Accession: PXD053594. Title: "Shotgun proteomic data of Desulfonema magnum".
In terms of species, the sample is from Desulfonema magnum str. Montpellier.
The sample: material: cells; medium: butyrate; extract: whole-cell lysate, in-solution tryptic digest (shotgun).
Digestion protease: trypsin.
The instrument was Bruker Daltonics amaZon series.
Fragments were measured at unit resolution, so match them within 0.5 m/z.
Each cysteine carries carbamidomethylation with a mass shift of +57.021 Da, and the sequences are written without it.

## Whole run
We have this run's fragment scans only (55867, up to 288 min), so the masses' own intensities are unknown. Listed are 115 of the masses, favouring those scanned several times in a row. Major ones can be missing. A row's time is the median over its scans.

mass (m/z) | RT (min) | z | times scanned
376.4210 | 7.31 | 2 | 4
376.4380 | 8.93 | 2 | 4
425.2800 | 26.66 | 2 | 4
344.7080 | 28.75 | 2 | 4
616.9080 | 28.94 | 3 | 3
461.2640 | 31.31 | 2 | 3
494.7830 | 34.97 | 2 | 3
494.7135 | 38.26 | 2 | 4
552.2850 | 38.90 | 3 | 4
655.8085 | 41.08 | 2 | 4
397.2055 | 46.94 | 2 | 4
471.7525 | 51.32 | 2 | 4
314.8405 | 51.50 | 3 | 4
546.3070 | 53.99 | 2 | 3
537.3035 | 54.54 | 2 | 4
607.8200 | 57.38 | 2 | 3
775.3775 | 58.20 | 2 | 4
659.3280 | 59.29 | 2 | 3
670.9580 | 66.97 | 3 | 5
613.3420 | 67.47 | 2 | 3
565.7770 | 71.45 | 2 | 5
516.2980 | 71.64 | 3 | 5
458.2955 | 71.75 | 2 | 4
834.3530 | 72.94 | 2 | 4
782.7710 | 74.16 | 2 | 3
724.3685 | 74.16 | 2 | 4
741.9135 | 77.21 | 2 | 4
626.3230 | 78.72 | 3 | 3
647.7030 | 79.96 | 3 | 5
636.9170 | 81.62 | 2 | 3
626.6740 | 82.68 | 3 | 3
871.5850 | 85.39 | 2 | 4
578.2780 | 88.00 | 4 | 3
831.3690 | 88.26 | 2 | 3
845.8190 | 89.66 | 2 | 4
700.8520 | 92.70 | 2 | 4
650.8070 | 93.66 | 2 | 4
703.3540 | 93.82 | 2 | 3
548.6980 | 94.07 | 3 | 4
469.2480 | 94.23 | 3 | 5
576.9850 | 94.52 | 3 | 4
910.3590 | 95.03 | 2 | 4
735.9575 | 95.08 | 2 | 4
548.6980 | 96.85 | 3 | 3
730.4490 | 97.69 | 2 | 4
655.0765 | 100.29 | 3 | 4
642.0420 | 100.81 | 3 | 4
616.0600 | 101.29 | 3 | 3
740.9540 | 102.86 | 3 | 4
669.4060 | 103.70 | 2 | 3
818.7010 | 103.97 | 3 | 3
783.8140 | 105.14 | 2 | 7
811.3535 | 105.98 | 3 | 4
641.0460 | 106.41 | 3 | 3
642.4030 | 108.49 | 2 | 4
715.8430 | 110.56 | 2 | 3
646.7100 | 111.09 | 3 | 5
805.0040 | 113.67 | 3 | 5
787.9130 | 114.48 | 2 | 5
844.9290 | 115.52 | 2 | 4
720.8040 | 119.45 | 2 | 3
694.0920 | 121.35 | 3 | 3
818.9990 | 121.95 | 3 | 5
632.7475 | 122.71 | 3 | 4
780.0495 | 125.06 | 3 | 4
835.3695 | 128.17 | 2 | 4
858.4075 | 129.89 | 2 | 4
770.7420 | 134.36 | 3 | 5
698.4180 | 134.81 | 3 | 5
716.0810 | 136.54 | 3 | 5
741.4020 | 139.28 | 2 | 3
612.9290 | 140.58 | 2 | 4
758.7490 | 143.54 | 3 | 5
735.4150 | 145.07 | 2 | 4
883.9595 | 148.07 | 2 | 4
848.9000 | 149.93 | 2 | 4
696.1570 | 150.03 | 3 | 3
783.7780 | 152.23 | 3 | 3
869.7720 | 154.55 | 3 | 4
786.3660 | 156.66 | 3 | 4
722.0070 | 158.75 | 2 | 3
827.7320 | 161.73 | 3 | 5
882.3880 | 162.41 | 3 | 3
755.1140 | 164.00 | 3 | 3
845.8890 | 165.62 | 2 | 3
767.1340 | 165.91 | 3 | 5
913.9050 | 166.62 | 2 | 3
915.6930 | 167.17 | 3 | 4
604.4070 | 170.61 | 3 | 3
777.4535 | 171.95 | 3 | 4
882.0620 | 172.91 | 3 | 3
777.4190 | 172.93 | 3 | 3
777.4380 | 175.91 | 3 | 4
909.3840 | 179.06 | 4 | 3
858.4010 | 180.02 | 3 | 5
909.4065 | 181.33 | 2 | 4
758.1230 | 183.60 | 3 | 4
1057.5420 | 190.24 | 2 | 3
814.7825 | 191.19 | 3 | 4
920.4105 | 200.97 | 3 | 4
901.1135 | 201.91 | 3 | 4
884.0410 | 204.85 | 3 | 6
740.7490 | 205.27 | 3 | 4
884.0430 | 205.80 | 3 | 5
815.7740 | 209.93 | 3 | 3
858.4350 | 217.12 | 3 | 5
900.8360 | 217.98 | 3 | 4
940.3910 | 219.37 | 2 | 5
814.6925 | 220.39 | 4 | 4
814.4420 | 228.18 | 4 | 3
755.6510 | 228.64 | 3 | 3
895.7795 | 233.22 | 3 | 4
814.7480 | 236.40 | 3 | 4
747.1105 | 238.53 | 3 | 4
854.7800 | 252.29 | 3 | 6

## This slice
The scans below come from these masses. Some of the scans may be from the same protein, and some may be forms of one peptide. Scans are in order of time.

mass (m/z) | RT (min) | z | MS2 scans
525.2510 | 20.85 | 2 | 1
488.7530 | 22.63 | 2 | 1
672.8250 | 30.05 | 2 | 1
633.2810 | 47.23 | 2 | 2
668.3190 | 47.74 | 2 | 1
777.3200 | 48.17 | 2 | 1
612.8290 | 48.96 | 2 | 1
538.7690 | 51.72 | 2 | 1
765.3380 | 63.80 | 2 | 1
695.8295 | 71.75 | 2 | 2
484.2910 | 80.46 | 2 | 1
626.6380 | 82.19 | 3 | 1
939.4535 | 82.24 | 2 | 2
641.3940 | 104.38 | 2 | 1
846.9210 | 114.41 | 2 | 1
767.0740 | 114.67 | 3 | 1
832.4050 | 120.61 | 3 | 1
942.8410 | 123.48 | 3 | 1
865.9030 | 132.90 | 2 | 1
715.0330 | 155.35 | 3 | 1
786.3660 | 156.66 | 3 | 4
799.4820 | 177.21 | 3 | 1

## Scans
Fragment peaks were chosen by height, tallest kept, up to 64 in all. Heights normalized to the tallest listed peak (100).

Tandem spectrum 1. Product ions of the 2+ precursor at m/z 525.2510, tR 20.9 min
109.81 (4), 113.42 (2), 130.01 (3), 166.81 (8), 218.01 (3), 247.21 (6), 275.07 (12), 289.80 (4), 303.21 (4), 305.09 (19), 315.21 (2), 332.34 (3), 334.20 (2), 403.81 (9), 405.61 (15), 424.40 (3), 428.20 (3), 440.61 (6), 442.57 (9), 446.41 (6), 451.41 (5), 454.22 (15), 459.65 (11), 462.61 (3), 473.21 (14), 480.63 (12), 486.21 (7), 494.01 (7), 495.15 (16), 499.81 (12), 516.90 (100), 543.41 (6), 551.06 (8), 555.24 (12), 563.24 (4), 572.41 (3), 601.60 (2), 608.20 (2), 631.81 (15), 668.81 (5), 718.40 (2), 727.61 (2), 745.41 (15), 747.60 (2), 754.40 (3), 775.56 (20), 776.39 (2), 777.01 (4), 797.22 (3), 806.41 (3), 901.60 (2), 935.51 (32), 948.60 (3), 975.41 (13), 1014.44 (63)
Peptide matches:
- NCGYLHSAK (0.99)
Protein: Rubrerythrin (rbr1, A0A975BV78)
Labelled peaks:
109.81 4 ?
113.42 2 ?
130.01 3 ?
166.81 8 ?
218.01 3 y2
247.21 6 a2
275.07 12 b2
289.80 4 ?
303.21 4 ?
305.09 19 y3
315.21 2 b3-NH3
332.34 3 ?
334.20 2 ?
403.81 9 ?
405.61 15 ?
424.40 3 y4-H2O
428.20 3 ?
440.61 6 ?
442.57 9 ?
446.41 6 ?
451.41 5 ?
454.22 15 ?
459.65 11 ?
462.61 3 ?
473.21 14 ?
480.63 12 ?
486.21 7 ?
494.01 7 ?
495.15 16 b4
499.81 12 ?
516.90 100 ?
543.41 6 ?
551.06 8 ?
555.24 12 y5
563.24 4 ?
572.41 3 ?
601.60 2 ?
608.20 2 b5
631.81 15 ?
668.81 5 ?
718.40 2 y6
727.61 2 ?
745.41 15 b6
747.60 2 ?
754.40 3 ?
775.56 20 y7
776.39 2 y7 iso1
777.01 4 ?
797.22 3 ?
806.41 3 ?
901.60 2 ?
935.51 32 y8
948.60 3 ?
975.41 13 ?
1014.44 63 ?

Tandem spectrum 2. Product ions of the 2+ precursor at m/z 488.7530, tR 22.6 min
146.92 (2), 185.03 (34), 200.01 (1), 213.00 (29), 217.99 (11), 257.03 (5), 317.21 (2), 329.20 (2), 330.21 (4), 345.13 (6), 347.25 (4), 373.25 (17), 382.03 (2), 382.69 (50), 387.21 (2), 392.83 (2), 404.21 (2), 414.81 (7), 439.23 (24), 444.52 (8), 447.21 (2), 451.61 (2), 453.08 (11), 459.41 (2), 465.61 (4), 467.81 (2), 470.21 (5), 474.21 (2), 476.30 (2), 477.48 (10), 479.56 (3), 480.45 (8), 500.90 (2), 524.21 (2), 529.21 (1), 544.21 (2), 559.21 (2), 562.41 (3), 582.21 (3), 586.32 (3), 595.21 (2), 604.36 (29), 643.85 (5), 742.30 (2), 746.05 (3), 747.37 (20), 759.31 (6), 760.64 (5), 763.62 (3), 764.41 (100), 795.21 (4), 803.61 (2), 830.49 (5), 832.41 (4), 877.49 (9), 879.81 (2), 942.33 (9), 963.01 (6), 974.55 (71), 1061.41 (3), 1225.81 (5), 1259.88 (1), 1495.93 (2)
Peptide matches:
- VLCQEEAK (0.99)
Protein: Rubrerythrin domain-containing protein (dnm_056420, A0A975BQ45)
Labelled peaks:
146.92 2 ?
185.03 34 a2
200.01 1 ?
213.00 29 ?
217.99 11 ?
257.03 5 ?
317.21 2 ?
329.20 2 y3-H2O
330.21 4 y3-NH3
345.13 6 a3
347.25 4 y3
373.25 17 b3
382.03 2 ?
382.69 50 y6++
387.21 2 ?
392.83 2 ?
404.21 2 ?
414.81 7 ?
439.23 24 y7++
444.52 8 ?
447.21 2 ?
451.61 2 ?
453.08 11 ?
459.41 2 ?
465.61 4 ?
467.81 2 ?
470.21 5 ?
474.21 2 ?
476.30 2 y4
477.48 10 ?
479.56 3 ?
480.45 8 ?
500.90 2 ?
524.21 2 ?
529.21 1 ?
544.21 2 ?
559.21 2 ?
562.41 3 ?
582.21 3 ?
586.32 3 y5-H2O
595.21 2 ?
604.36 29 y5
643.85 5 ?
742.30 2 b6-NH3
746.05 3 ?
747.37 20 y6-NH3
759.31 6 b6
760.64 5 ?
763.62 3 ?
764.41 100 y6
795.21 4 ?
803.61 2 ?
830.49 5 b7
832.41 4 ?
877.49 9 y7
879.81 2 ?
942.33 9 ?
963.01 6 ?
974.55 71 ?
1061.41 3 ?
1225.81 5 ?
1259.88 1 ?
1495.93 2 ?

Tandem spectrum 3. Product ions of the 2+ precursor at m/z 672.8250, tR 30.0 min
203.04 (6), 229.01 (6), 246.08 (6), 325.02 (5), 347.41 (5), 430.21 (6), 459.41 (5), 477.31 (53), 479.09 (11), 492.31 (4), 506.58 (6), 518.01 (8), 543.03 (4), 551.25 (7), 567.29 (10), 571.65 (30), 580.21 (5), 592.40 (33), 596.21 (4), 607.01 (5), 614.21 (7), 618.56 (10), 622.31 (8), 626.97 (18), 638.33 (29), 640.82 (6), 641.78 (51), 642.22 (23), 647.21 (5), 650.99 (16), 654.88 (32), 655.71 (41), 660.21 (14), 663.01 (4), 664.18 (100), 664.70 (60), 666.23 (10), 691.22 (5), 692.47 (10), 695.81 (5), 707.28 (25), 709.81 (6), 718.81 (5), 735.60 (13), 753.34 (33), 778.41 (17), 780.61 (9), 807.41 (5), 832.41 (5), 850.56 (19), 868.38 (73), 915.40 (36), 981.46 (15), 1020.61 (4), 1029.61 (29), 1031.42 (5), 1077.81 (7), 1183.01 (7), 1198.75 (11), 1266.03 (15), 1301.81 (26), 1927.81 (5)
Peptide matches:
- TTINHADDLGCK (0.99)
Protein: 4Fe-4S dicluster domain-containing protein (dnm_036640, A0A975GNC4)
Labelled peaks:
203.04 6 b2
229.01 6 ?
246.08 6 ?
325.02 5 ?
347.41 5 ?
430.21 6 b4
459.41 5 ?
477.31 53 y4
479.09 11 ?
492.31 4 ?
506.58 6 ?
518.01 8 ?
543.03 4 ?
551.25 7 ?
567.29 10 b5
571.65 30 y10++
580.21 5 ?
592.40 33 y5
596.21 4 ?
607.01 5 ?
614.21 7 ?
618.56 10 ?
622.31 8 y11++
626.97 18 ?
638.33 29 b6
640.82 6 ?
641.78 51 ?
642.22 23 ?
647.21 5 ?
650.99 16 ?
654.88 32 ?
655.71 41 ?
660.21 14 ?
663.01 4 ?
664.18 100 parent-H2O++
664.70 60 parent-NH3++
666.23 10 ?
691.22 5 ?
692.47 10 ?
695.81 5 ?
707.28 25 y6
709.81 6 ?
718.81 5 ?
735.60 13 ?
753.34 33 b7
778.41 17 y7
780.61 9 ?
807.41 5 ?
832.41 5 ?
850.56 19 ?
868.38 73 b8
915.40 36 y8
981.46 15 b9
1020.61 4 b10-H2O
1029.61 29 y9
1031.42 5 ?
1077.81 7 ?
1183.01 7 ?
1198.75 11 ?
1266.03 15 ?
1301.81 26 ?
1927.81 5 ?

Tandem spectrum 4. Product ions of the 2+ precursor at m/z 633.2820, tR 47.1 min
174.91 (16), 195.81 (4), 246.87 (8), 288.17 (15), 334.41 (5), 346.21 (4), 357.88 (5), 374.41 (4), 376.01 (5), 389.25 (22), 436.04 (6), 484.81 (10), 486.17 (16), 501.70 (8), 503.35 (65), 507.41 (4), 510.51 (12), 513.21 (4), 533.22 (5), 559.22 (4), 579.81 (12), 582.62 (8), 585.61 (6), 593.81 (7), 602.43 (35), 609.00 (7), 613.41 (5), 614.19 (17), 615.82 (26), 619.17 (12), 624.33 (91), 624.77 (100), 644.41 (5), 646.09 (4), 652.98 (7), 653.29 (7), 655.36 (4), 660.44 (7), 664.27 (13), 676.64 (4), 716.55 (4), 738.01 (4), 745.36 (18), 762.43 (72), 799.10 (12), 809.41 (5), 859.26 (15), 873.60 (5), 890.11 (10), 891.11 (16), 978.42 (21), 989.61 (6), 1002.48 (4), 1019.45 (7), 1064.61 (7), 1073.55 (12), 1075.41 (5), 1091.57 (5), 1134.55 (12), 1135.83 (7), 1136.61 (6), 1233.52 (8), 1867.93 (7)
Peptide matches:
- MDEQCVNTIR (0.99)
Protein: Transketolase (tkt, A0A975GQR3)
Labelled peaks:
174.91 16 ?
195.81 4 ?
246.87 8 ?
288.17 15 y2
334.41 5 ?
346.21 4 ?
357.88 5 ?
374.41 4 ?
376.01 5 b3
389.25 22 y3
436.04 6 ?
484.81 10 ?
486.17 16 b4-H2O
501.70 8 ?
503.35 65 y4
507.41 4 ?
510.51 12 y8++
513.21 4 ?
533.22 5 ?
559.22 4 ?
579.81 12 ?
582.62 8 ?
585.61 6 ?
593.81 7 ?
602.43 35 y5
609.00 7 ?
613.41 5 ?
614.19 17 ?
615.82 26 ?
619.17 12 ?
624.33 91 ?
624.77 100 parent-H2O++
644.41 5 ?
646.09 4 b5-H2O
652.98 7 ?
653.29 7 ?
655.36 4 ?
660.44 7 ?
664.27 13 b5
676.64 4 ?
716.55 4 ?
738.01 4 ?
745.36 18 y6-NH3 or b6-H2O
762.43 72 y6
799.10 12 ?
809.41 5 ?
859.26 15 b7-H2O
873.60 5 y7-NH3
890.11 10 ?
891.11 16 ?
978.42 21 b8
989.61 6 ?
1002.48 4 y8-NH3
1019.45 7 y8
1064.61 7 ?
1073.55 12 b9-H2O
1075.41 5 ?
1091.57 5 b9
1134.55 12 y9
1135.83 7 ?
1136.61 6 ?
1233.52 8 ?
1867.93 7 ?

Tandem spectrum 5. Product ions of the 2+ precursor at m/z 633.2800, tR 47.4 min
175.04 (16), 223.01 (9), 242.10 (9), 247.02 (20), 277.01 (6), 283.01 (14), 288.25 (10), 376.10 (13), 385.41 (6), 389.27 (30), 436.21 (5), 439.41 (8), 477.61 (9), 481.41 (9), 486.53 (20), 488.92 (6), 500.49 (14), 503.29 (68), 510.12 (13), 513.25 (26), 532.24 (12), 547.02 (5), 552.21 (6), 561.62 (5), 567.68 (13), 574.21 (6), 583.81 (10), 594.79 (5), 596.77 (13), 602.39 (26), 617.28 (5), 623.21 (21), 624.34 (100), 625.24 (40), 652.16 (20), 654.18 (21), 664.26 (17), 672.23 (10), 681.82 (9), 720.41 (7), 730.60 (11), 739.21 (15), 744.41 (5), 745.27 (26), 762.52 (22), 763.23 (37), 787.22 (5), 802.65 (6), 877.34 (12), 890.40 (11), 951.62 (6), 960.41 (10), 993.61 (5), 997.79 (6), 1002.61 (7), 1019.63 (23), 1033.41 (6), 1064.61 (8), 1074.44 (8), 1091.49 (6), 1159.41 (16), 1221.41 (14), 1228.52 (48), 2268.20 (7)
Same precursor as scan 4 and at about the same time. Shared peaks include that scan's b9, y2, y3, y4, y5, y6, y8 and y8++.
Peptide matches:
- MDEQCVNTIR (0.99)
Protein: Transketolase (tkt, A0A975GQR3)
Labelled peaks:
175.04 16 y1
223.01 9 ?
242.10 9 ?
247.02 20 b2
277.01 6 ?
283.01 14 ?
288.25 10 y2
376.10 13 b3
385.41 6 ?
389.27 30 y3
436.21 5 ?
439.41 8 ?
477.61 9 ?
481.41 9 ?
486.53 20 ?
488.92 6 ?
500.49 14 ?
503.29 68 y4
510.12 13 y8++
513.25 26 ?
532.24 12 ?
547.02 5 ?
552.21 6 ?
561.62 5 ?
567.68 13 y9++
574.21 6 ?
583.81 10 ?
594.79 5 ?
596.77 13 ?
602.39 26 y5
617.28 5 ?
623.21 21 ?
624.34 100 parent-H2O++
625.24 40 ?
652.16 20 ?
654.18 21 ?
664.26 17 b5
672.23 10 ?
681.82 9 ?
720.41 7 ?
730.60 11 ?
739.21 15 ?
744.41 5 y6-H2O
745.27 26 b6-H2O
762.52 22 y6
763.23 37 b6
787.22 5 ?
802.65 6 ?
877.34 12 b7
890.40 11 y7
951.62 6 ?
960.41 10 b8-H2O
993.61 5 ?
997.79 6 ?
1002.61 7 y8-NH3
1019.63 23 y8
1033.41 6 ?
1064.61 8 ?
1074.44 8 b9-NH3
1091.49 6 b9
1159.41 16 ?
1221.41 14 ?
1228.52 48 ?
2268.20 7 ?

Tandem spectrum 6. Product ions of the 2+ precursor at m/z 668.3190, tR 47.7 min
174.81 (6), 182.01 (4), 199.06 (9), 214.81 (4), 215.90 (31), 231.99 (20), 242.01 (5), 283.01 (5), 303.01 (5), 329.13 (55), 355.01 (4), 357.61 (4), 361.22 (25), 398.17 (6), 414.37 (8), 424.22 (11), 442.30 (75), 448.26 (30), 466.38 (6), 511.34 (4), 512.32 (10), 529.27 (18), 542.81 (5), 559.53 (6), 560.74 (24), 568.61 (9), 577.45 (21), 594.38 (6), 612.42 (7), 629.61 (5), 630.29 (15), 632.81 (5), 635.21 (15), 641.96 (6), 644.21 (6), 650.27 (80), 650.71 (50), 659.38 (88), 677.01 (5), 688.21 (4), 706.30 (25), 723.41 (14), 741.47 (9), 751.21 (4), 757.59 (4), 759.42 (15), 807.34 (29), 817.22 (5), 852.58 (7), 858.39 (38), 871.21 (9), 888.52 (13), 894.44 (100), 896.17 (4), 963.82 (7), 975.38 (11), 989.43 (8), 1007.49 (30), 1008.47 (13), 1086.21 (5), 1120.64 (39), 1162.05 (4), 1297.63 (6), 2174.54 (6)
Peptide matches:
- SQLLSTEESEGR (0.99)
Protein: Adenylylsulfate reductase, subunit beta (aprB, A0A975BTT8)
Labelled peaks:
174.81 6 ?
182.01 4 ?
199.06 9 b2-NH3
214.81 4 ?
215.90 31 b2
231.99 20 y2
242.01 5 ?
283.01 5 ?
303.01 5 ?
329.13 55 b3
355.01 4 ?
357.61 4 ?
361.22 25 y3
398.17 6 ?
414.37 8 a4
424.22 11 b4-H2O
442.30 75 b4
448.26 30 y4
466.38 6 ?
511.34 4 b5-H2O
512.32 10 b5-NH3
529.27 18 b5
542.81 5 ?
559.53 6 ?
560.74 24 y10++
568.61 9 ?
577.45 21 y5
594.38 6 ?
612.42 7 b6-H2O
629.61 5 ?
630.29 15 b6
632.81 5 ?
635.21 15 ?
641.96 6 ?
644.21 6 ?
650.27 80 ?
650.71 50 ?
659.38 88 parent-H2O++
677.01 5 ?
688.21 4 y6-H2O
706.30 25 y6
723.41 14 ?
741.47 9 b7-H2O
751.21 4 ?
757.59 4 ?
759.42 15 b7
807.34 29 y7
817.22 5 ?
852.58 7 ?
858.39 38 ?
871.21 9 ?
888.52 13 b8
894.44 100 y8
896.17 4 ?
963.82 7 ?
975.38 11 b9
989.43 8 y9-H2O
1007.49 30 y9
1008.47 13 y9 iso1
1086.21 5 ?
1120.64 39 y10
1162.05 4 ?
1297.63 6 ?
2174.54 6 ?

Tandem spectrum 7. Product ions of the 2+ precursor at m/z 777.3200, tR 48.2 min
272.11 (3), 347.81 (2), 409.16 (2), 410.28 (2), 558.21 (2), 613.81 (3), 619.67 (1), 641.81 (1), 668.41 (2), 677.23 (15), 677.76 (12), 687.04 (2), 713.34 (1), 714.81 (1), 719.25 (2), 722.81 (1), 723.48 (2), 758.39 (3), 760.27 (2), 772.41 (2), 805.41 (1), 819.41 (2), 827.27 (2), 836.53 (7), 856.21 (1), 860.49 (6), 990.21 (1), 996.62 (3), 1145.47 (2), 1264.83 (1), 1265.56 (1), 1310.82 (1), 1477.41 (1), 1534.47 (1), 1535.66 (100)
Peptide matches:
- EAPEMCPACVHPR (0.99)
Protein: Rubrerythrin (rbr1, A0A975BV78)
Labelled peaks:
272.11 3 y2
347.81 2 ?
409.16 2 ?
410.28 2 ?
558.21 2 ?
613.81 3 ?
619.67 1 ?
641.81 1 ?
668.41 2 ?
677.23 15 y11++
677.76 12 ?
687.04 2 ?
713.34 1 ?
714.81 1 ?
719.25 2 ?
722.81 1 ?
723.48 2 ?
758.39 3 ?
760.27 2 ?
772.41 2 ?
805.41 1 ?
819.41 2 ?
827.27 2 ?
836.53 7 y7
856.21 1 ?
860.49 6 ?
990.21 1 ?
996.62 3 y8
1145.47 2 b10
1264.83 1 ?
1265.56 1 ?
1310.82 1 ?
1477.41 1 ?
1534.47 1 ?
1535.66 100 ?

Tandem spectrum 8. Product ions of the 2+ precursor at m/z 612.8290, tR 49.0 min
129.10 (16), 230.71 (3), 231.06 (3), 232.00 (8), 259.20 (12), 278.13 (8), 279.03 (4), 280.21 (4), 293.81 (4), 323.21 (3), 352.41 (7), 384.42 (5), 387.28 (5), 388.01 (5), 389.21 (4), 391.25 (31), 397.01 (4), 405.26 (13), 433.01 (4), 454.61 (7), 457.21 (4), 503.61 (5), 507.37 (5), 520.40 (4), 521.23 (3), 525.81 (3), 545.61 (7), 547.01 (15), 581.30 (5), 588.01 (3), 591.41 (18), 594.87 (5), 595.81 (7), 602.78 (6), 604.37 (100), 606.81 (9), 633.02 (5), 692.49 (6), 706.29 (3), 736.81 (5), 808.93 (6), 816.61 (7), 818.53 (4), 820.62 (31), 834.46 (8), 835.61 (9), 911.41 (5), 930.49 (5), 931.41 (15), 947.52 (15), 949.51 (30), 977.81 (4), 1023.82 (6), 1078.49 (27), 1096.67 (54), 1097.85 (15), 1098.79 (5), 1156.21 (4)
Peptide matches:
- KFEQATEIMK (0.99)
Protein: DUF8180 domain-containing protein (dnm_082040, A0A975GSK5)
Labelled peaks:
129.10 16 y1-H2O
230.71 3 ?
231.06 3 ?
232.00 8 ?
259.20 12 b2-NH3
278.13 8 y2
279.03 4 ?
280.21 4 ?
293.81 4 ?
323.21 3 ?
352.41 7 ?
384.42 5 ?
387.28 5 b3-H2O
388.01 5 ?
389.21 4 ?
391.25 31 y3
397.01 4 ?
405.26 13 b3
433.01 4 ?
454.61 7 ?
457.21 4 ?
503.61 5 ?
507.37 5 ?
520.40 4 y4
521.23 3 ?
525.81 3 ?
545.61 7 ?
547.01 15 ?
581.30 5 ?
588.01 3 ?
591.41 18 ?
594.87 5 ?
595.81 7 ?
602.78 6 ?
604.37 100 ?
606.81 9 ?
633.02 5 ?
692.49 6 y6
706.29 3 ?
736.81 5 ?
808.93 6 ?
816.61 7 ?
818.53 4 ?
820.62 31 y7
834.46 8 b7
835.61 9 ?
911.41 5 ?
930.49 5 b8-NH3
931.41 15 y8-H2O
947.52 15 b8
949.51 30 y8
977.81 4 ?
1023.82 6 ?
1078.49 27 b9
1096.67 54 y9
1097.85 15 y9 iso1
1098.79 5 ?
1156.21 4 ?

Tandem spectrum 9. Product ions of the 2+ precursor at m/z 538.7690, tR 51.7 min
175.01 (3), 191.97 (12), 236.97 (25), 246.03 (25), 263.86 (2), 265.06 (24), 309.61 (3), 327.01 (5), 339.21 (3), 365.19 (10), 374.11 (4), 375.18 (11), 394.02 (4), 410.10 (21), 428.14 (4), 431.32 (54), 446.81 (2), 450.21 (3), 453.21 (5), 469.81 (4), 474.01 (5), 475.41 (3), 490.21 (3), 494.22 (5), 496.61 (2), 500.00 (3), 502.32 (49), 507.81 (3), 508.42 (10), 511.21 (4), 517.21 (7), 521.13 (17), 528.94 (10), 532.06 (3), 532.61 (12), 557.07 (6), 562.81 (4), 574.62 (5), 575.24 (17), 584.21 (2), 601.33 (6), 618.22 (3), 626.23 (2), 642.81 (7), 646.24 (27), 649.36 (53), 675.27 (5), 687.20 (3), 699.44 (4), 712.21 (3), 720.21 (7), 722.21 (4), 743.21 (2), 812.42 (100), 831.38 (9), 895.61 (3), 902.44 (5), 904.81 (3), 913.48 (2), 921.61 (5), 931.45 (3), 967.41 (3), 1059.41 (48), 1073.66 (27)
Peptide matches:
- YTYFAGQAR (0.99)
Protein: Rubrerythrin (rbr1, A0A975BV78)
Labelled peaks:
175.01 3 y1
191.97 12 ?
236.97 25 ?
246.03 25 y2
263.86 2 ?
265.06 24 b2
309.61 3 ?
327.01 5 ?
339.21 3 ?
365.19 10 ?
374.11 4 y3
375.18 11 ?
394.02 4 ?
410.10 21 b3-H2O
428.14 4 b3
431.32 54 y4
446.81 2 ?
450.21 3 ?
453.21 5 ?
469.81 4 ?
474.01 5 ?
475.41 3 ?
490.21 3 ?
494.22 5 ?
496.61 2 ?
500.00 3 ?
502.32 49 y5
507.81 3 ?
508.42 10 ?
511.21 4 ?
517.21 7 ?
521.13 17 ?
528.94 10 ?
532.06 3 ?
532.61 12 ?
557.07 6 ?
562.81 4 ?
574.62 5 ?
575.24 17 b4
584.21 2 ?
601.33 6 ?
618.22 3 ?
626.23 2 ?
642.81 7 ?
646.24 27 b5
649.36 53 y6
675.27 5 ?
687.20 3 ?
699.44 4 ?
712.21 3 ?
720.21 7 ?
722.21 4 ?
743.21 2 ?
812.42 100 y7
831.38 9 b7
895.61 3 ?
902.44 5 b8
904.81 3 ?
913.48 2 y8
921.61 5 ?
931.45 3 ?
967.41 3 ?
1059.41 48 ?
1073.66 27 ?

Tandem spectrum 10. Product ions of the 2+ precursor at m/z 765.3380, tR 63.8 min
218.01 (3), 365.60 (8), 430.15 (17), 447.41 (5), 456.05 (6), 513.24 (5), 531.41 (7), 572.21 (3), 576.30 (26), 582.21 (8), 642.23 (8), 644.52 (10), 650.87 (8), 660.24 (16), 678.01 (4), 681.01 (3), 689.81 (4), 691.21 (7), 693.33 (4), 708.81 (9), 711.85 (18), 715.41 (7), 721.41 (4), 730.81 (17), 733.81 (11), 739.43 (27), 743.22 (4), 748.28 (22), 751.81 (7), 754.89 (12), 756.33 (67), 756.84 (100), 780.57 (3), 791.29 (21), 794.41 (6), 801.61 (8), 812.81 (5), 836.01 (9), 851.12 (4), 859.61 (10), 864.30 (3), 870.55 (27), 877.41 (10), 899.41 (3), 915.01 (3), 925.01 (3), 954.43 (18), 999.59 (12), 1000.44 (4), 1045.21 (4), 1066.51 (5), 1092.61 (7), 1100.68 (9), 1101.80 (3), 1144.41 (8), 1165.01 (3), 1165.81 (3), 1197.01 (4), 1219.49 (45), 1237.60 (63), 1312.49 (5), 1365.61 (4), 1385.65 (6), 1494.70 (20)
Peptide matches:
- YEHTEMYPNFAK (0.99)
Protein: Rubrerythrin (rbr1, A0A975BV78)
Labelled peaks:
218.01 3 y2
365.60 8 ?
430.15 17 b3
447.41 5 ?
456.05 6 ?
513.24 5 b4-H2O
531.41 7 b4
572.21 3 ?
576.30 26 y5
582.21 8 ?
642.23 8 b5-H2O
644.52 10 ?
650.87 8 ?
660.24 16 b5
678.01 4 ?
681.01 3 ?
689.81 4 ?
691.21 7 ?
693.33 4 ?
708.81 9 ?
711.85 18 ?
715.41 7 ?
721.41 4 y6-H2O
730.81 17 ?
733.81 11 ?
739.43 27 y6
743.22 4 ?
748.28 22 ?
751.81 7 ?
754.89 12 ?
756.33 67 parent-H2O++
756.84 100 ?
780.57 3 ?
791.29 21 b6
794.41 6 ?
801.61 8 ?
812.81 5 ?
836.01 9 ?
851.12 4 ?
859.61 10 ?
864.30 3 ?
870.55 27 y7
877.41 10 ?
899.41 3 ?
915.01 3 ?
925.01 3 ?
954.43 18 b7
999.59 12 y8
1000.44 4 y8 iso1
1045.21 4 ?
1066.51 5 ?
1092.61 7 ?
1100.68 9 y9
1101.80 3 y9 iso1
1144.41 8 ?
1165.01 3 ?
1165.81 3 ?
1197.01 4 ?
1219.49 45 ?
1237.60 63 y10
1312.49 5 b10
1365.61 4 b11-H2O
1385.65 6 ?
1494.70 20 ?

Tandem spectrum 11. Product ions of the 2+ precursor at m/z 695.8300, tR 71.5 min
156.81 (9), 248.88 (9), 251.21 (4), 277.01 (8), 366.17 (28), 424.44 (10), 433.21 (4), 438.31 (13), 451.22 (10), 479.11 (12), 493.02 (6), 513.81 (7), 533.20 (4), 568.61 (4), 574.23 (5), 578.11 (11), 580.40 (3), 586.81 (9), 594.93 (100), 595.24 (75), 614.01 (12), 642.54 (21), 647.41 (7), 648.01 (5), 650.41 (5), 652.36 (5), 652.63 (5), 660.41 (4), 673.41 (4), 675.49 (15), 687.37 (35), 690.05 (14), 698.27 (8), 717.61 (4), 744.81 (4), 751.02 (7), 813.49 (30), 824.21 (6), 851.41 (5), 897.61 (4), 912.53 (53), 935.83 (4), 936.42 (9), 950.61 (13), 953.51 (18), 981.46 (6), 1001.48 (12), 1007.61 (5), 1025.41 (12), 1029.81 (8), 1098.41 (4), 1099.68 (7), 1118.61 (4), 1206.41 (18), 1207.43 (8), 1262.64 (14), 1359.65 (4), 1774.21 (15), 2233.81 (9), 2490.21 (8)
Peptide matches:
- SDYLVDMEYKK (0.99)
Protein: Rubrerythrin domain-containing protein (dnm_056420, A0A975BQ45)
Labelled peaks:
156.81 9 ?
248.88 9 ?
251.21 4 ?
277.01 8 ?
366.17 28 b3
424.44 10 ?
433.21 4 ?
438.31 13 y3
451.22 10 a4
479.11 12 b4
493.02 6 ?
513.81 7 ?
533.20 4 ?
568.61 4 ?
574.23 5 ?
578.11 11 b5
580.40 3 ?
586.81 9 ?
594.93 100 y9++
595.24 75 ?
614.01 12 b10-H2O++
642.54 21 ?
647.41 7 ?
648.01 5 ?
650.41 5 ?
652.36 5 y10++
652.63 5 ?
660.41 4 ?
673.41 4 ?
675.49 15 b6-H2O
687.37 35 ?
690.05 14 ?
698.27 8 y5
717.61 4 ?
744.81 4 ?
751.02 7 ?
813.49 30 y6
824.21 6 b7
851.41 5 ?
897.61 4 ?
912.53 53 y7
935.83 4 ?
936.42 9 b8-NH3
950.61 13 ?
953.51 18 b8
981.46 6 ?
1001.48 12 ?
1007.61 5 y8-H2O
1025.41 12 y8
1029.81 8 ?
1098.41 4 b9-H2O
1099.68 7 ?
1118.61 4 ?
1206.41 18 ?
1207.43 8 ?
1262.64 14 ?
1359.65 4 ?
1774.21 15 ?
2233.81 9 ?
2490.21 8 ?

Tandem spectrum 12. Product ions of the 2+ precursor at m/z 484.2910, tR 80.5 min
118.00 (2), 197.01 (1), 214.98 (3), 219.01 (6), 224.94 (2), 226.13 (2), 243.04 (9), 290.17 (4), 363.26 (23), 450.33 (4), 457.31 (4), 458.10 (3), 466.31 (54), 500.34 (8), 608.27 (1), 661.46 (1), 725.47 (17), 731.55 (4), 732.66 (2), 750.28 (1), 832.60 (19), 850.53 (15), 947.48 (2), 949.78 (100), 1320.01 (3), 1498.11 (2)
Peptide matches:
- ELPKPIATV (0.99)
Protein: Adenylylsulfate reductase, subunit beta (aprB, A0A975BTT8)
Labelled peaks:
118.00 2 y1
197.01 1 ?
214.98 3 a2
219.01 6 y2
224.94 2 ?
226.13 2 ?
243.04 9 b2
290.17 4 y3
363.26 23 y7++
450.33 4 b4-H2O
457.31 4 ?
458.10 3 ?
466.31 54 ?
500.34 8 y5
608.27 1 ?
661.46 1 b6-NH3
725.47 17 y7
731.55 4 b7-H2O
732.66 2 b7-H2O iso1
750.28 1 ?
832.60 19 b8-H2O
850.53 15 b8
947.48 2 ?
949.78 100 ?
1320.01 3 ?
1498.11 2 ?

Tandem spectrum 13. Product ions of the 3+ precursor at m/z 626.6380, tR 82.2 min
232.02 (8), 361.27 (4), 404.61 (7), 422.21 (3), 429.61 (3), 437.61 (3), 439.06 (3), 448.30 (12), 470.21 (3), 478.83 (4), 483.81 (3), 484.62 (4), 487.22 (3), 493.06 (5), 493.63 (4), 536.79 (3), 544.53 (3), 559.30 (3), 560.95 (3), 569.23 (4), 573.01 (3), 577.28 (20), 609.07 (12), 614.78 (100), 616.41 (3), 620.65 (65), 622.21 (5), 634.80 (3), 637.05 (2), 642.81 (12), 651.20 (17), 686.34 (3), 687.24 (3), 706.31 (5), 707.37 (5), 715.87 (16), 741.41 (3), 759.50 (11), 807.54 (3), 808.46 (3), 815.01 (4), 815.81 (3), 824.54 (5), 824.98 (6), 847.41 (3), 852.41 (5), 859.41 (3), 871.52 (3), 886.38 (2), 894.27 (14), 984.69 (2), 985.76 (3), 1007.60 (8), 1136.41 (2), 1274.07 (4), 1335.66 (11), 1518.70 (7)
Compared with scan 6, this peptide measures about 542.27 Da heavier. Recurring here: that scan's y3, y4, y5, y6, y7, y8, y9 and y10++. Moved by the same mass: that scan's b3 to 871.52 (b8 here), b4 to 984.69 (b9 here).
Peptide matches:
- GKDIESQLLSTEESEGR (0.99)
Protein: Adenylylsulfate reductase, subunit beta (aprB, A0A975BTT8)
Labelled peaks:
232.02 8 y2
361.27 4 y3
404.61 7 ?
422.21 3 ?
429.61 3 ?
437.61 3 ?
439.06 3 ?
448.30 12 y4
470.21 3 ?
478.83 4 ?
483.81 3 ?
484.62 4 ?
487.22 3 ?
493.06 5 b9++
493.63 4 ?
536.79 3 ?
544.53 3 ?
559.30 3 y5-H2O
560.95 3 y10++
569.23 4 ?
573.01 3 ?
577.28 20 y5
609.07 12 ?
614.78 100 ?
616.41 3 ?
620.65 65 parent-H2O+++
622.21 5 ?
634.80 3 ?
637.05 2 ?
642.81 12 b12-NH3++ or b12-H2O++
651.20 17 b12++
686.34 3 ?
687.24 3 ?
706.31 5 y6
707.37 5 ?
715.87 16 b13++
741.41 3 b7-NH3
759.50 11 b14++
807.54 3 y7
808.46 3 ?
815.01 4 ?
815.81 3 ?
824.54 5 ?
824.98 6 ?
847.41 3 ?
852.41 5 b16++
859.41 3 ?
871.52 3 b8
886.38 2 ?
894.27 14 y8
984.69 2 b9
985.76 3 ?
1007.60 8 y9
1136.41 2 ?
1274.07 4 ?
1335.66 11 y12
1518.70 7 ?

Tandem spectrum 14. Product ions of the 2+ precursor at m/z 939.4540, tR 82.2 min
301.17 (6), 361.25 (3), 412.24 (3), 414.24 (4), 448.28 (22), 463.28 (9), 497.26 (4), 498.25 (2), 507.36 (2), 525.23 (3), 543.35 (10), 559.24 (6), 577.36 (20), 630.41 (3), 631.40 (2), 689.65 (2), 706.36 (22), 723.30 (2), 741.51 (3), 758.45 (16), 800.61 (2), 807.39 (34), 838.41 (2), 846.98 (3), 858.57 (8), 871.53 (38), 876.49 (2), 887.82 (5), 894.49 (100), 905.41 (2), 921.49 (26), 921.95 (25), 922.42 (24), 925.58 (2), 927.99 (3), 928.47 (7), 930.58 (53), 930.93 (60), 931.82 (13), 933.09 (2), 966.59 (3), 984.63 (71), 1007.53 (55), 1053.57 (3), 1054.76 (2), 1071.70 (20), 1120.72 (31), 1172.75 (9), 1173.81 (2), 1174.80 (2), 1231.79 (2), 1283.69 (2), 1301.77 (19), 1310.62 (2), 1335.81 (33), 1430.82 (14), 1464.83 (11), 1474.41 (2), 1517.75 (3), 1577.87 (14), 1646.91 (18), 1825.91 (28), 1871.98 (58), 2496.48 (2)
Same neutral mass as scan 13, at another charge and at about the same time. The peaks in common include scan 13's y3, y4, y5, y6, y7, y8, y9 and y12.
Peptide matches:
- GKDIESQLLSTEESEGR (0.99)
Protein: Adenylylsulfate reductase, subunit beta (aprB, A0A975BTT8)
Labelled peaks:
301.17 6 b3
361.25 3 y3
412.24 3 ?
414.24 4 b4
448.28 22 y4
463.28 9 ?
497.26 4 ?
498.25 2 ?
507.36 2 ?
525.23 3 b5-H2O
543.35 10 b5
559.24 6 y5-H2O
577.36 20 y5
630.41 3 b6
631.40 2 ?
689.65 2 ?
706.36 22 y6
723.30 2 ?
741.51 3 b7-NH3
758.45 16 b7
800.61 2 ?
807.39 34 y7
838.41 2 ?
846.98 3 y15++
858.57 8 ?
871.53 38 b8
876.49 2 y8-H2O
887.82 5 ?
894.49 100 y8
905.41 2 ?
921.49 26 ?
921.95 25 ?
922.42 24 ?
925.58 2 ?
927.99 3 ?
928.47 7 ?
930.58 53 ?
930.93 60 parent-H2O++
931.82 13 ?
933.09 2 ?
966.59 3 b9-H2O
984.63 71 b9
1007.53 55 y9
1053.57 3 b10-H2O
1054.76 2 ?
1071.70 20 b10
1120.72 31 y10
1172.75 9 b11
1173.81 2 b11 iso1
1174.80 2 ?
1231.79 2 y11-NH3
1283.69 2 b12-H2O
1301.77 19 b12
1310.62 2 ?
1335.81 33 y12
1430.82 14 b13
1464.83 11 y13
1474.41 2 ?
1517.75 3 b14
1577.87 14 y14
1646.91 18 b15
1825.91 28 ?
1871.98 58 ?
2496.48 2 ?

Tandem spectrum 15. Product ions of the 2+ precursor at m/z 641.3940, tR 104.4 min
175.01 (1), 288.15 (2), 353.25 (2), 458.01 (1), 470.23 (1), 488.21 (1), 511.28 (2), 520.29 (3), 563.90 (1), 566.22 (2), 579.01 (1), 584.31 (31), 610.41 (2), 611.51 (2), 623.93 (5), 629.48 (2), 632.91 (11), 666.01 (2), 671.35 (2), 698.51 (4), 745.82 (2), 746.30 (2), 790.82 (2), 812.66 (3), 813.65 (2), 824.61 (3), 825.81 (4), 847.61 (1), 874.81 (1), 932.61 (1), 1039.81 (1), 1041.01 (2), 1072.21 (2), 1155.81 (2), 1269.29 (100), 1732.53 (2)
Peptide matches:
- EIQVNSPLIIR (0.99)
Protein: Enoyl-CoA hydratase/isomerase (dnm_055580, A0A975GQ43)
Labelled peaks:
175.01 1 ?
288.15 2 y2
353.25 2 b3-H2O
458.01 1 ?
470.23 1 ?
488.21 1 ?
511.28 2 y9-H2O++
520.29 3 y9++
563.90 1 ?
566.22 2 b5-H2O
579.01 1 ?
584.31 31 b5
610.41 2 ?
611.51 2 y5
623.93 5 ?
629.48 2 ?
632.91 11 ?
666.01 2 ?
671.35 2 b6
698.51 4 y6
745.82 2 ?
746.30 2 ?
790.82 2 ?
812.66 3 y7
813.65 2 y7 iso1
824.61 3 ?
825.81 4 ?
847.61 1 ?
874.81 1 ?
932.61 1 ?
1039.81 1 ?
1041.01 2 ?
1072.21 2 ?
1155.81 2 ?
1269.29 100 ?
1732.53 2 ?

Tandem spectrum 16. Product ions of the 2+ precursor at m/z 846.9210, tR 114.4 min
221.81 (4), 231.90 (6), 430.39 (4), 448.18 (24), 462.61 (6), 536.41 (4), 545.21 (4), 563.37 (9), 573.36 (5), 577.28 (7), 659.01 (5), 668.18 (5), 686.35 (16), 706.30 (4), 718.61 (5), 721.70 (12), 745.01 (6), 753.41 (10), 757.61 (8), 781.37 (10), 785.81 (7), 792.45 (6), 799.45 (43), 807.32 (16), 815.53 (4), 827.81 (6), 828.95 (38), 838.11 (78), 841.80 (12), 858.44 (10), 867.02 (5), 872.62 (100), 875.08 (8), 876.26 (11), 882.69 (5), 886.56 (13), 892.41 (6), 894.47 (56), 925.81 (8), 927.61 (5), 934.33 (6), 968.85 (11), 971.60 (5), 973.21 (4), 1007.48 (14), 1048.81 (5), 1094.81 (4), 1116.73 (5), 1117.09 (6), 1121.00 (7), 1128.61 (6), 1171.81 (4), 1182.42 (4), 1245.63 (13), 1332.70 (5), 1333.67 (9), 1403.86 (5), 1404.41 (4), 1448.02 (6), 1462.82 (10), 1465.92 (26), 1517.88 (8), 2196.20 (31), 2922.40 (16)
Compared with scan 13, this peptide measures about 185.06 Da lighter. Recurring here: that scan's y4, y5, y6, y7, y8 and y9. Moved by the same mass: that scan's b8 to 686.35 (b6 here), b9 to 799.45 (b7 here).
Peptide matches:
- DIESQLLSTEESEGR (0.99)
Protein: Adenylylsulfate reductase, subunit beta (aprB, A0A975BTT8)
Labelled peaks:
221.81 4 ?
231.90 6 ?
430.39 4 ?
448.18 24 y4
462.61 6 ?
536.41 4 ?
545.21 4 a5
563.37 9 ?
573.36 5 b5
577.28 7 y5
659.01 5 ?
668.18 5 ?
686.35 16 b6
706.30 4 y6
718.61 5 ?
721.70 12 ?
745.01 6 ?
753.41 10 ?
757.61 8 ?
781.37 10 b7-H2O
785.81 7 ?
792.45 6 ?
799.45 43 b7
807.32 16 y7
815.53 4 ?
827.81 6 ?
828.95 38 ?
838.11 78 parent-H2O++
841.80 12 ?
858.44 10 a8
867.02 5 ?
872.62 100 ?
875.08 8 ?
876.26 11 y8-H2O
882.69 5 ?
886.56 13 b8
892.41 6 ?
894.47 56 y8
925.81 8 ?
927.61 5 ?
934.33 6 ?
968.85 11 ?
971.60 5 ?
973.21 4 ?
1007.48 14 y9
1048.81 5 ?
1094.81 4 ?
1116.73 5 b10
1117.09 6 ?
1121.00 7 ?
1128.61 6 ?
1171.81 4 ?
1182.42 4 ?
1245.63 13 b11
1332.70 5 b12
1333.67 9 ?
1403.86 5 ?
1404.41 4 ?
1448.02 6 ?
1462.82 10 ?
1465.92 26 ?
1517.88 8 ?
2196.20 31 ?
2922.40 16 ?

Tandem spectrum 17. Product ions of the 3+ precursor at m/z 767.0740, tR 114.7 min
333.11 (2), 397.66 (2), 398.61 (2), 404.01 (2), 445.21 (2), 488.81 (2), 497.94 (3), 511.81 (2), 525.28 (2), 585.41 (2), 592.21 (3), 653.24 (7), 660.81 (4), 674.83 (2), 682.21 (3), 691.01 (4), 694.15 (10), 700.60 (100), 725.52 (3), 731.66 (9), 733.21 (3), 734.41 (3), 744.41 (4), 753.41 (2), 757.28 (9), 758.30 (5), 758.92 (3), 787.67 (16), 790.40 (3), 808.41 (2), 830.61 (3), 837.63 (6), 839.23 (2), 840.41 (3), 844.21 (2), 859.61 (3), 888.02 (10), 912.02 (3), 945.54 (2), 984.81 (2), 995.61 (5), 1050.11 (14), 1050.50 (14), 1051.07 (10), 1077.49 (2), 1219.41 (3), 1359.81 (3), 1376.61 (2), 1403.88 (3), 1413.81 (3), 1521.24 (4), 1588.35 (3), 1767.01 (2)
Peptide matches:
- SIPNLTVIRPADATETSEAWK (0.99)
Protein: Transketolase (tkt, A0A975GQR3)
Labelled peaks:
333.11 2 y2
397.66 2 ?
398.61 2 ?
404.01 2 ?
445.21 2 ?
488.81 2 ?
497.94 3 b9++
511.81 2 y9++
525.28 2 b5
585.41 2 ?
592.21 3 ?
653.24 7 y12++
660.81 4 ?
674.83 2 b13++
682.21 3 ?
691.01 4 ?
694.15 10 ?
700.60 100 y19+++
725.52 3 ?
731.66 9 y13++
733.21 3 ?
734.41 3 ?
744.41 4 ?
753.41 2 ?
757.28 9 ?
758.30 5 ?
758.92 3 ?
787.67 16 y14++
790.40 3 ?
808.41 2 ?
830.61 3 ?
837.63 6 y15++
839.23 2 ?
840.41 3 b16++
844.21 2 ?
859.61 3 ?
888.02 10 y16++
912.02 3 ?
945.54 2 ?
984.81 2 ?
995.61 5 ?
1050.11 14 ?
1050.50 14 y19++
1051.07 10 ?
1077.49 2 ?
1219.41 3 ?
1359.81 3 ?
1376.61 2 ?
1403.88 3 ?
1413.81 3 ?
1521.24 4 ?
1588.35 3 ?
1767.01 2 b17

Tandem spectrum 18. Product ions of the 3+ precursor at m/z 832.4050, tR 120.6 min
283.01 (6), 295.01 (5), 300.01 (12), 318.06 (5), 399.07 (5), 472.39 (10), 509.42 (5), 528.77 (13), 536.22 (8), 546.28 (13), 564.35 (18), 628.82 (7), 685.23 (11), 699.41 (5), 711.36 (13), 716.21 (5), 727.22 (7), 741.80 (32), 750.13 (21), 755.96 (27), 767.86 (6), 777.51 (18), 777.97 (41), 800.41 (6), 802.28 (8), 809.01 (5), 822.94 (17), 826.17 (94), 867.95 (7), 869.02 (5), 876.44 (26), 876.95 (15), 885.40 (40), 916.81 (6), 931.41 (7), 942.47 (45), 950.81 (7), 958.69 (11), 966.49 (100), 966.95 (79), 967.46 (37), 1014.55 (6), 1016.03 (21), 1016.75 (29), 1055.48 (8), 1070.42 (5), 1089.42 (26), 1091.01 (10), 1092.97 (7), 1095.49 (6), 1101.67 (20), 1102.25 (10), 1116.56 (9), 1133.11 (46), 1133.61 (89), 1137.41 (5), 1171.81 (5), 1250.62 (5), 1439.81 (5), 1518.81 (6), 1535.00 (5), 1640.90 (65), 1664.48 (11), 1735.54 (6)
Peptide matches:
- TESFVYQSAPEISIPTAHAGDFK (0.99)
Protein: Riboflavin biosynthesis protein RibBA (ribBA, A0A975BJ47)
Labelled peaks:
283.01 6 ?
295.01 5 ?
300.01 12 ?
318.06 5 b3
399.07 5 ?
472.39 10 y9++
509.42 5 ?
528.77 13 y10++
536.22 8 a5
546.28 13 b5-H2O
564.35 18 b5
628.82 7 y12++
685.23 11 ?
699.41 5 a6
711.36 13 b13-H2O++
716.21 5 ?
727.22 7 ?
741.80 32 y14++
750.13 21 ?
755.96 27 y21+++
767.86 6 b14-H2O++
777.51 18 ?
777.97 41 ?
800.41 6 ?
802.28 8 ?
809.01 5 ?
822.94 17 ?
826.17 94 ?
867.95 7 ?
869.02 5 ?
876.44 26 ?
876.95 15 ?
885.40 40 y17++
916.81 6 ?
931.41 7 ?
942.47 45 b8
950.81 7 ?
958.69 11 ?
966.49 100 y18++
966.95 79 ?
967.46 37 ?
1014.55 6 ?
1016.03 21 ?
1016.75 29 ?
1055.48 8 ?
1070.42 5 ?
1089.42 26 y20++
1091.01 10 ?
1092.97 7 ?
1095.49 6 ?
1101.67 20 b21++
1102.25 10 ?
1116.56 9 ?
1133.11 46 y21++
1133.61 89 ?
1137.41 5 ?
1171.81 5 ?
1250.62 5 ?
1439.81 5 b13
1518.81 6 ?
1535.00 5 ?
1640.90 65 y16
1664.48 11 ?
1735.54 6 ?

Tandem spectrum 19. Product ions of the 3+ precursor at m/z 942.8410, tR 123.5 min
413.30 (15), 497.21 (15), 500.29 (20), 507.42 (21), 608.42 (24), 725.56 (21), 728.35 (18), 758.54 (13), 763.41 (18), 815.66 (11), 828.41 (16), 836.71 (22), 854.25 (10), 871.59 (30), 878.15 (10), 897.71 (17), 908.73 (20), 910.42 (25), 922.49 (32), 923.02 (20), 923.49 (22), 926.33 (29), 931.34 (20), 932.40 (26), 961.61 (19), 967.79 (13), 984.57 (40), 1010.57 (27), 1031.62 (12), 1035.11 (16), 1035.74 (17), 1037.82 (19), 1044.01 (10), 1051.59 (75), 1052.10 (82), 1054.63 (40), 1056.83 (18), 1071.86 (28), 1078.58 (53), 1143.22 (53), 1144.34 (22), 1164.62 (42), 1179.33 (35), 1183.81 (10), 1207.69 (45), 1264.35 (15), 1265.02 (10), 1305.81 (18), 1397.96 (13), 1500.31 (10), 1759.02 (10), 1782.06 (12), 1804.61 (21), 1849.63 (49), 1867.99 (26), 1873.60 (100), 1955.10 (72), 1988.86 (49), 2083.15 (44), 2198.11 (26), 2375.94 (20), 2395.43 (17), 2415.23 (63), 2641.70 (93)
Compared with scan 14, this peptide measures about 948.61 Da heavier. Recurring here: that scan's b7, b8, b9 and b10.
Peptide matches:
- GKDIESQLLSTEESEGRELPKPIATV (0.90)
Protein: Adenylylsulfate reductase, subunit beta (aprB, A0A975BTT8)
Labelled peaks:
413.30 15 ?
497.21 15 ?
500.29 20 y5
507.42 21 ?
608.42 24 ?
725.56 21 y7
728.35 18 ?
758.54 13 b7
763.41 18 y14++
815.66 11 ?
828.41 16 y15++
836.71 22 ?
854.25 10 ?
871.59 30 b8
878.15 10 ?
897.71 17 ?
908.73 20 ?
910.42 25 ?
922.49 32 ?
923.02 20 ?
923.49 22 ?
926.33 29 ?
931.34 20 ?
932.40 26 ?
961.61 19 ?
967.79 13 y9
984.57 40 b9
1010.57 27 ?
1031.62 12 ?
1035.11 16 y19++
1035.74 17 ?
1037.82 19 ?
1044.01 10 ?
1051.59 75 b19++
1052.10 82 ?
1054.63 40 b10-NH3
1056.83 18 ?
1071.86 28 b10
1078.58 53 ?
1143.22 53 ?
1144.34 22 ?
1164.62 42 ?
1179.33 35 ?
1183.81 10 ?
1207.69 45 ?
1264.35 15 ?
1265.02 10 ?
1305.81 18 ?
1397.96 13 ?
1500.31 10 ?
1759.02 10 ?
1782.06 12 ?
1804.61 21 ?
1849.63 49 ?
1867.99 26 ?
1873.60 100 ?
1955.10 72 ?
1988.86 49 b18
2083.15 44 ?
2198.11 26 ?
2375.94 20 ?
2395.43 17 y22-H2O
2415.23 63 ?
2641.70 93 y24

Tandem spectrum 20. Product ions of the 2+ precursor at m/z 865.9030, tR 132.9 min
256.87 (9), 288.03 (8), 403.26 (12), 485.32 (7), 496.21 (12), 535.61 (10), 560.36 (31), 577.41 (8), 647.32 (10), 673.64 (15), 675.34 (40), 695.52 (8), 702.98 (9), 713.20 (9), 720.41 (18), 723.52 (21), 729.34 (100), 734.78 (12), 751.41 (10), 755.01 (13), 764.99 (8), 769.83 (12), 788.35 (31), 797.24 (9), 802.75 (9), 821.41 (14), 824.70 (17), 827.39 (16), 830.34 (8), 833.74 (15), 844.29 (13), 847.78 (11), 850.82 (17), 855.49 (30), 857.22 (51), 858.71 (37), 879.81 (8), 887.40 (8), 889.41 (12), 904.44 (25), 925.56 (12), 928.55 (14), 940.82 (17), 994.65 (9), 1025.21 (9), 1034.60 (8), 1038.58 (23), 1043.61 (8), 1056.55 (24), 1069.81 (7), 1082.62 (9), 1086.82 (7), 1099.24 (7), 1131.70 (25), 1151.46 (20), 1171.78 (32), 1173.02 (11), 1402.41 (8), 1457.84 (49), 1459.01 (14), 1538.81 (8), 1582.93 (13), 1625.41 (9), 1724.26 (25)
Peptide matches:
- ICPNDLMVLDPNAMK (0.99)
Protein: Adenylylsulfate reductase, subunit beta (aprB, A0A975BTT8)
Labelled peaks:
256.87 9 ?
288.03 8 ?
403.26 12 ?
485.32 7 b4
496.21 12 ?
535.61 10 ?
560.36 31 y5
577.41 8 ?
647.32 10 ?
673.64 15 ?
675.34 40 y6
695.52 8 b6-H2O
702.98 9 ?
713.20 9 ?
720.41 18 y13-H2O++
723.52 21 ?
729.34 100 y13++
734.78 12 ?
751.41 10 ?
755.01 13 ?
764.99 8 ?
769.83 12 ?
788.35 31 y7
797.24 9 ?
802.75 9 ?
821.41 14 ?
824.70 17 ?
827.39 16 b7-NH3
830.34 8 ?
833.74 15 ?
844.29 13 b7
847.78 11 ?
850.82 17 ?
855.49 30 ?
857.22 51 parent-H2O++
858.71 37 ?
879.81 8 ?
887.40 8 y8
889.41 12 ?
904.44 25 ?
925.56 12 b8-H2O
928.55 14 ?
940.82 17 ?
994.65 9 ?
1025.21 9 ?
1034.60 8 ?
1038.58 23 b9-H2O
1043.61 8 ?
1056.55 24 b9
1069.81 7 ?
1082.62 9 ?
1086.82 7 ?
1099.24 7 ?
1131.70 25 y10
1151.46 20 ?
1171.78 32 b10
1173.02 11 ?
1402.41 8 ?
1457.84 49 y13
1459.01 14 y13 iso1
1538.81 8 ?
1582.93 13 ?
1625.41 9 ?
1724.26 25 ?

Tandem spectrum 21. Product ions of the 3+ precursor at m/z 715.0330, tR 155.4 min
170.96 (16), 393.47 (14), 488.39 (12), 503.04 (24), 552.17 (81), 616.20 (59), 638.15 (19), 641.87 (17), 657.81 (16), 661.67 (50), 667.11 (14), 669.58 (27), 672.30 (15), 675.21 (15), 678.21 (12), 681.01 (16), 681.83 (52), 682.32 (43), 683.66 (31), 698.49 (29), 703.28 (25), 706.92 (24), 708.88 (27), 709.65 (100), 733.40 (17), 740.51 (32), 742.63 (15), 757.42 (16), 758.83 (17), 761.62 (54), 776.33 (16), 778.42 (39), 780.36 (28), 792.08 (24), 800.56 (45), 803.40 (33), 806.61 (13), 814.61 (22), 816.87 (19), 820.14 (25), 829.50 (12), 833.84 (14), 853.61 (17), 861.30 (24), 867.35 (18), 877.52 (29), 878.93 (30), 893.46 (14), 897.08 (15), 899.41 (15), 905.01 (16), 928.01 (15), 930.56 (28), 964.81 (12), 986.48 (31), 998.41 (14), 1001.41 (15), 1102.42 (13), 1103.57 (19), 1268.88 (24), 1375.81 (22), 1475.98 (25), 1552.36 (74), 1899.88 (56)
Peptide matches:
- LGAFDYLMKPCDIGDLVSK as its M+1 isotope (0.99)
Protein: Two component system response regulator (dnm_083580, A0A975BV17)
Labelled peaks:
170.96 16 b2
393.47 14 ?
488.39 12 ?
503.04 24 ?
552.17 81 y10++
616.20 59 y11++
638.15 19 ?
641.87 17 ?
657.81 16 ?
661.67 50 ?
667.11 14 b6
669.58 27 ?
672.30 15 ?
675.21 15 ?
678.21 12 ?
681.01 16 ?
681.83 52 y12++
682.32 43 ?
683.66 31 ?
698.49 29 ?
703.28 25 ?
706.92 24 ?
708.88 27 parent-H2O+++
709.65 100 ?
733.40 17 ?
740.51 32 ?
742.63 15 ?
757.42 16 ?
758.83 17 ?
761.62 54 ?
776.33 16 ?
778.42 39 ?
780.36 28 b7
792.08 24 ?
800.56 45 ?
803.40 33 ?
806.61 13 ?
814.61 22 ?
816.87 19 ?
820.14 25 y14++
829.50 12 y8-NH3
833.84 14 ?
853.61 17 ?
861.30 24 ?
867.35 18 ?
877.52 29 y15++
878.93 30 ?
893.46 14 b8-H2O
897.08 15 ?
899.41 15 ?
905.01 16 ?
928.01 15 ?
930.56 28 ?
964.81 12 ?
986.48 31 y17++
998.41 14 b18++
1001.41 15 ?
1102.42 13 ?
1103.57 19 y10
1268.88 24 ?
1375.81 22 ?
1475.98 25 y13
1552.36 74 ?
1899.88 56 ?

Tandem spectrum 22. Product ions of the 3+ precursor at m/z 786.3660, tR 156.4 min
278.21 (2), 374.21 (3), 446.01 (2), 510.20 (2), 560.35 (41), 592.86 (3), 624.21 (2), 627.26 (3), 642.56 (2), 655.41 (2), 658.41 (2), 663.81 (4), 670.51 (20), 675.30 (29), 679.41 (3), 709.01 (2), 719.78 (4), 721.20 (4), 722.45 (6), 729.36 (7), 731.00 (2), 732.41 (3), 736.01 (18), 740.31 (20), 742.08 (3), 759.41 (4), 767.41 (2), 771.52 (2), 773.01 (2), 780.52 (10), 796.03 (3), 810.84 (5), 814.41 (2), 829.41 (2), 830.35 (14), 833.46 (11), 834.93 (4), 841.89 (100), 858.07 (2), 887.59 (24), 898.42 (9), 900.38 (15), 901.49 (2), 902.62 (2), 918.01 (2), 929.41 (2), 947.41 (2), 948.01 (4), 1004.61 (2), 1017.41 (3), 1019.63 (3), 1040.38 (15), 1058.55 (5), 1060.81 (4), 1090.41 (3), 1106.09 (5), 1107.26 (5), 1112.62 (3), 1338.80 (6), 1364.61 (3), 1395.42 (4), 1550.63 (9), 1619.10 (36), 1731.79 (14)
Compared with scan 20, this peptide measures about 626.28 Da heavier. Recurring here: scan 20's y5, y6, y8 and y13++.
Peptide matches:
- TACMYICPNDLMVLDPNAMK (0.99)
Protein: Adenylylsulfate reductase, subunit beta (aprB, A0A975BTT8)
Labelled peaks:
278.21 2 y2
374.21 3 ?
446.01 2 ?
510.20 2 ?
560.35 41 y5
592.86 3 ?
624.21 2 ?
627.26 3 b5
642.56 2 ?
655.41 2 ?
658.41 2 y6-NH3
663.81 4 ?
670.51 20 b11++
675.30 29 y6
679.41 3 ?
709.01 2 ?
719.78 4 ?
721.20 4 ?
722.45 6 ?
729.36 7 y13++
731.00 2 ?
732.41 3 ?
736.01 18 b12++
740.31 20 b6
742.08 3 ?
759.41 4 ?
767.41 2 ?
771.52 2 ?
773.01 2 ?
780.52 10 parent-H2O+++
796.03 3 ?
810.84 5 ?
814.41 2 ?
829.41 2 ?
830.35 14 ?
833.46 11 ?
834.93 4 ?
841.89 100 b14++
858.07 2 ?
887.59 24 y8
898.42 9 ?
900.38 15 b7
901.49 2 b7 iso1
902.62 2 ?
918.01 2 ?
929.41 2 ?
947.41 2 y16++
948.01 4 ?
1004.61 2 ?
1017.41 3 ?
1019.63 3 ?
1040.38 15 b18++
1058.55 5 ?
1060.81 4 ?
1090.41 3 ?
1106.09 5 b19++
1107.26 5 ?
1112.62 3 ?
1338.80 6 ?
1364.61 3 ?
1395.42 4 ?
1550.63 9 ?
1619.10 36 ?
1731.79 14 ?

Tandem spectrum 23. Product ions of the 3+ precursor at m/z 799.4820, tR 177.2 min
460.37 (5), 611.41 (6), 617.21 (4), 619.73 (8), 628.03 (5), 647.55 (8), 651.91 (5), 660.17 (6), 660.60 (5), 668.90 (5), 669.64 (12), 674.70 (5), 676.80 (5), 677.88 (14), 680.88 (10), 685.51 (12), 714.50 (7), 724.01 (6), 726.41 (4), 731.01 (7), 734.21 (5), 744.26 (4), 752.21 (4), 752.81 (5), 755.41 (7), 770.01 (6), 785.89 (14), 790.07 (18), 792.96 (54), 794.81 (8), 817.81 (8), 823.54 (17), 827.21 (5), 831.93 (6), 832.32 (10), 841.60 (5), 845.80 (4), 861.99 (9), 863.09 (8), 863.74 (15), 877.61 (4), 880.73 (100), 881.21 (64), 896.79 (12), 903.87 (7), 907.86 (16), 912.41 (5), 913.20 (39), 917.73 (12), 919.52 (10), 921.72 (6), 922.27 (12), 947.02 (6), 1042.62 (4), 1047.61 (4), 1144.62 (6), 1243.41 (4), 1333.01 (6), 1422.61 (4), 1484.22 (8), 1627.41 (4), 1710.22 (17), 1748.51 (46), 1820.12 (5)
Peptide matches: none found

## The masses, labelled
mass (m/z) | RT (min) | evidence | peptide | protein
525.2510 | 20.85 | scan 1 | NCGYLHSAK | rbr1
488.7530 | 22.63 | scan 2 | VLCQEEAK | Rubrerythrin domain-containing protein (A0A975BQ45)
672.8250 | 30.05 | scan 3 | TTINHADDLGCK | 4Fe-4S dicluster domain-containing protein (A0A975GNC4)
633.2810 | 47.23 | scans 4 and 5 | MDEQCVNTIR | tkt
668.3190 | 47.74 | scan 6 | SQLLSTEESEGR | aprB
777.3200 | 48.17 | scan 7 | EAPEMCPACVHPR | rbr1
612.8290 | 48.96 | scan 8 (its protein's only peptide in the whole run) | KFEQATEIMK | DUF8180 domain-containing protein (A0A975GSK5) (rests on one peptide)
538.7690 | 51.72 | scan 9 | YTYFAGQAR | rbr1
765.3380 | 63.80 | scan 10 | YEHTEMYPNFAK | rbr1
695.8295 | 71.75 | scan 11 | SDYLVDMEYKK | Rubrerythrin domain-containing protein (A0A975BQ45)
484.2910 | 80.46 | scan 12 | ELPKPIATV | aprB
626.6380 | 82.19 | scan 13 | GKDIESQLLSTEESEGR | aprB
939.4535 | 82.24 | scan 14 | GKDIESQLLSTEESEGR | aprB
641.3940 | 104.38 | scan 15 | EIQVNSPLIIR | Enoyl-CoA hydratase/isomerase (A0A975GQ43)
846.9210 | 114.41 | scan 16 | DIESQLLSTEESEGR | aprB
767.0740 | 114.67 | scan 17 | SIPNLTVIRPADATETSEAWK | tkt
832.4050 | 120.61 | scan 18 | TESFVYQSAPEISIPTAHAGDFK | ribBA
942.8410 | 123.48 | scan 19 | GKDIESQLLSTEESEGRELPKPIATV | aprB
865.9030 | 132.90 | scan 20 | ICPNDLMVLDPNAMK | aprB
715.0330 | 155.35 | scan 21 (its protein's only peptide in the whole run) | LGAFDYLMKPCDIGDLVSK as its M+1 isotope | Two component system response regulator (A0A975BV17) (rests on one peptide)
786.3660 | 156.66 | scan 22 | TACMYICPNDLMVLDPNAMK | aprB
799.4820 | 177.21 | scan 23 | unknown | -

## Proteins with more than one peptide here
- Scans 1, 7, 9 and 10: 4 peptides of Rubrerythrin (rbr1, A0A975BV78). These scans cover residues 27-35, 96-107 and 160-181 of its 191 residues.
- Scans 2 and 11: 2 peptides of Rubrerythrin domain-containing protein (dnm_056420, A0A975BQ45). These scans cover residues 80-90 and 130-137 of its 155 residues.
- Scans 4, 5 and 17: 2 peptides of Transketolase (tkt, A0A975GQR3). These scans cover residues 12-21 and 492-512 of its 673 residues.
- Scans 6, 12, 13, 14, 16, 19, 20 and 22: 7 peptides of Adenylylsulfate reductase, subunit beta (aprB, A0A975BTT8). These scans cover residues 19-38 and 120-145 of its 145 residues.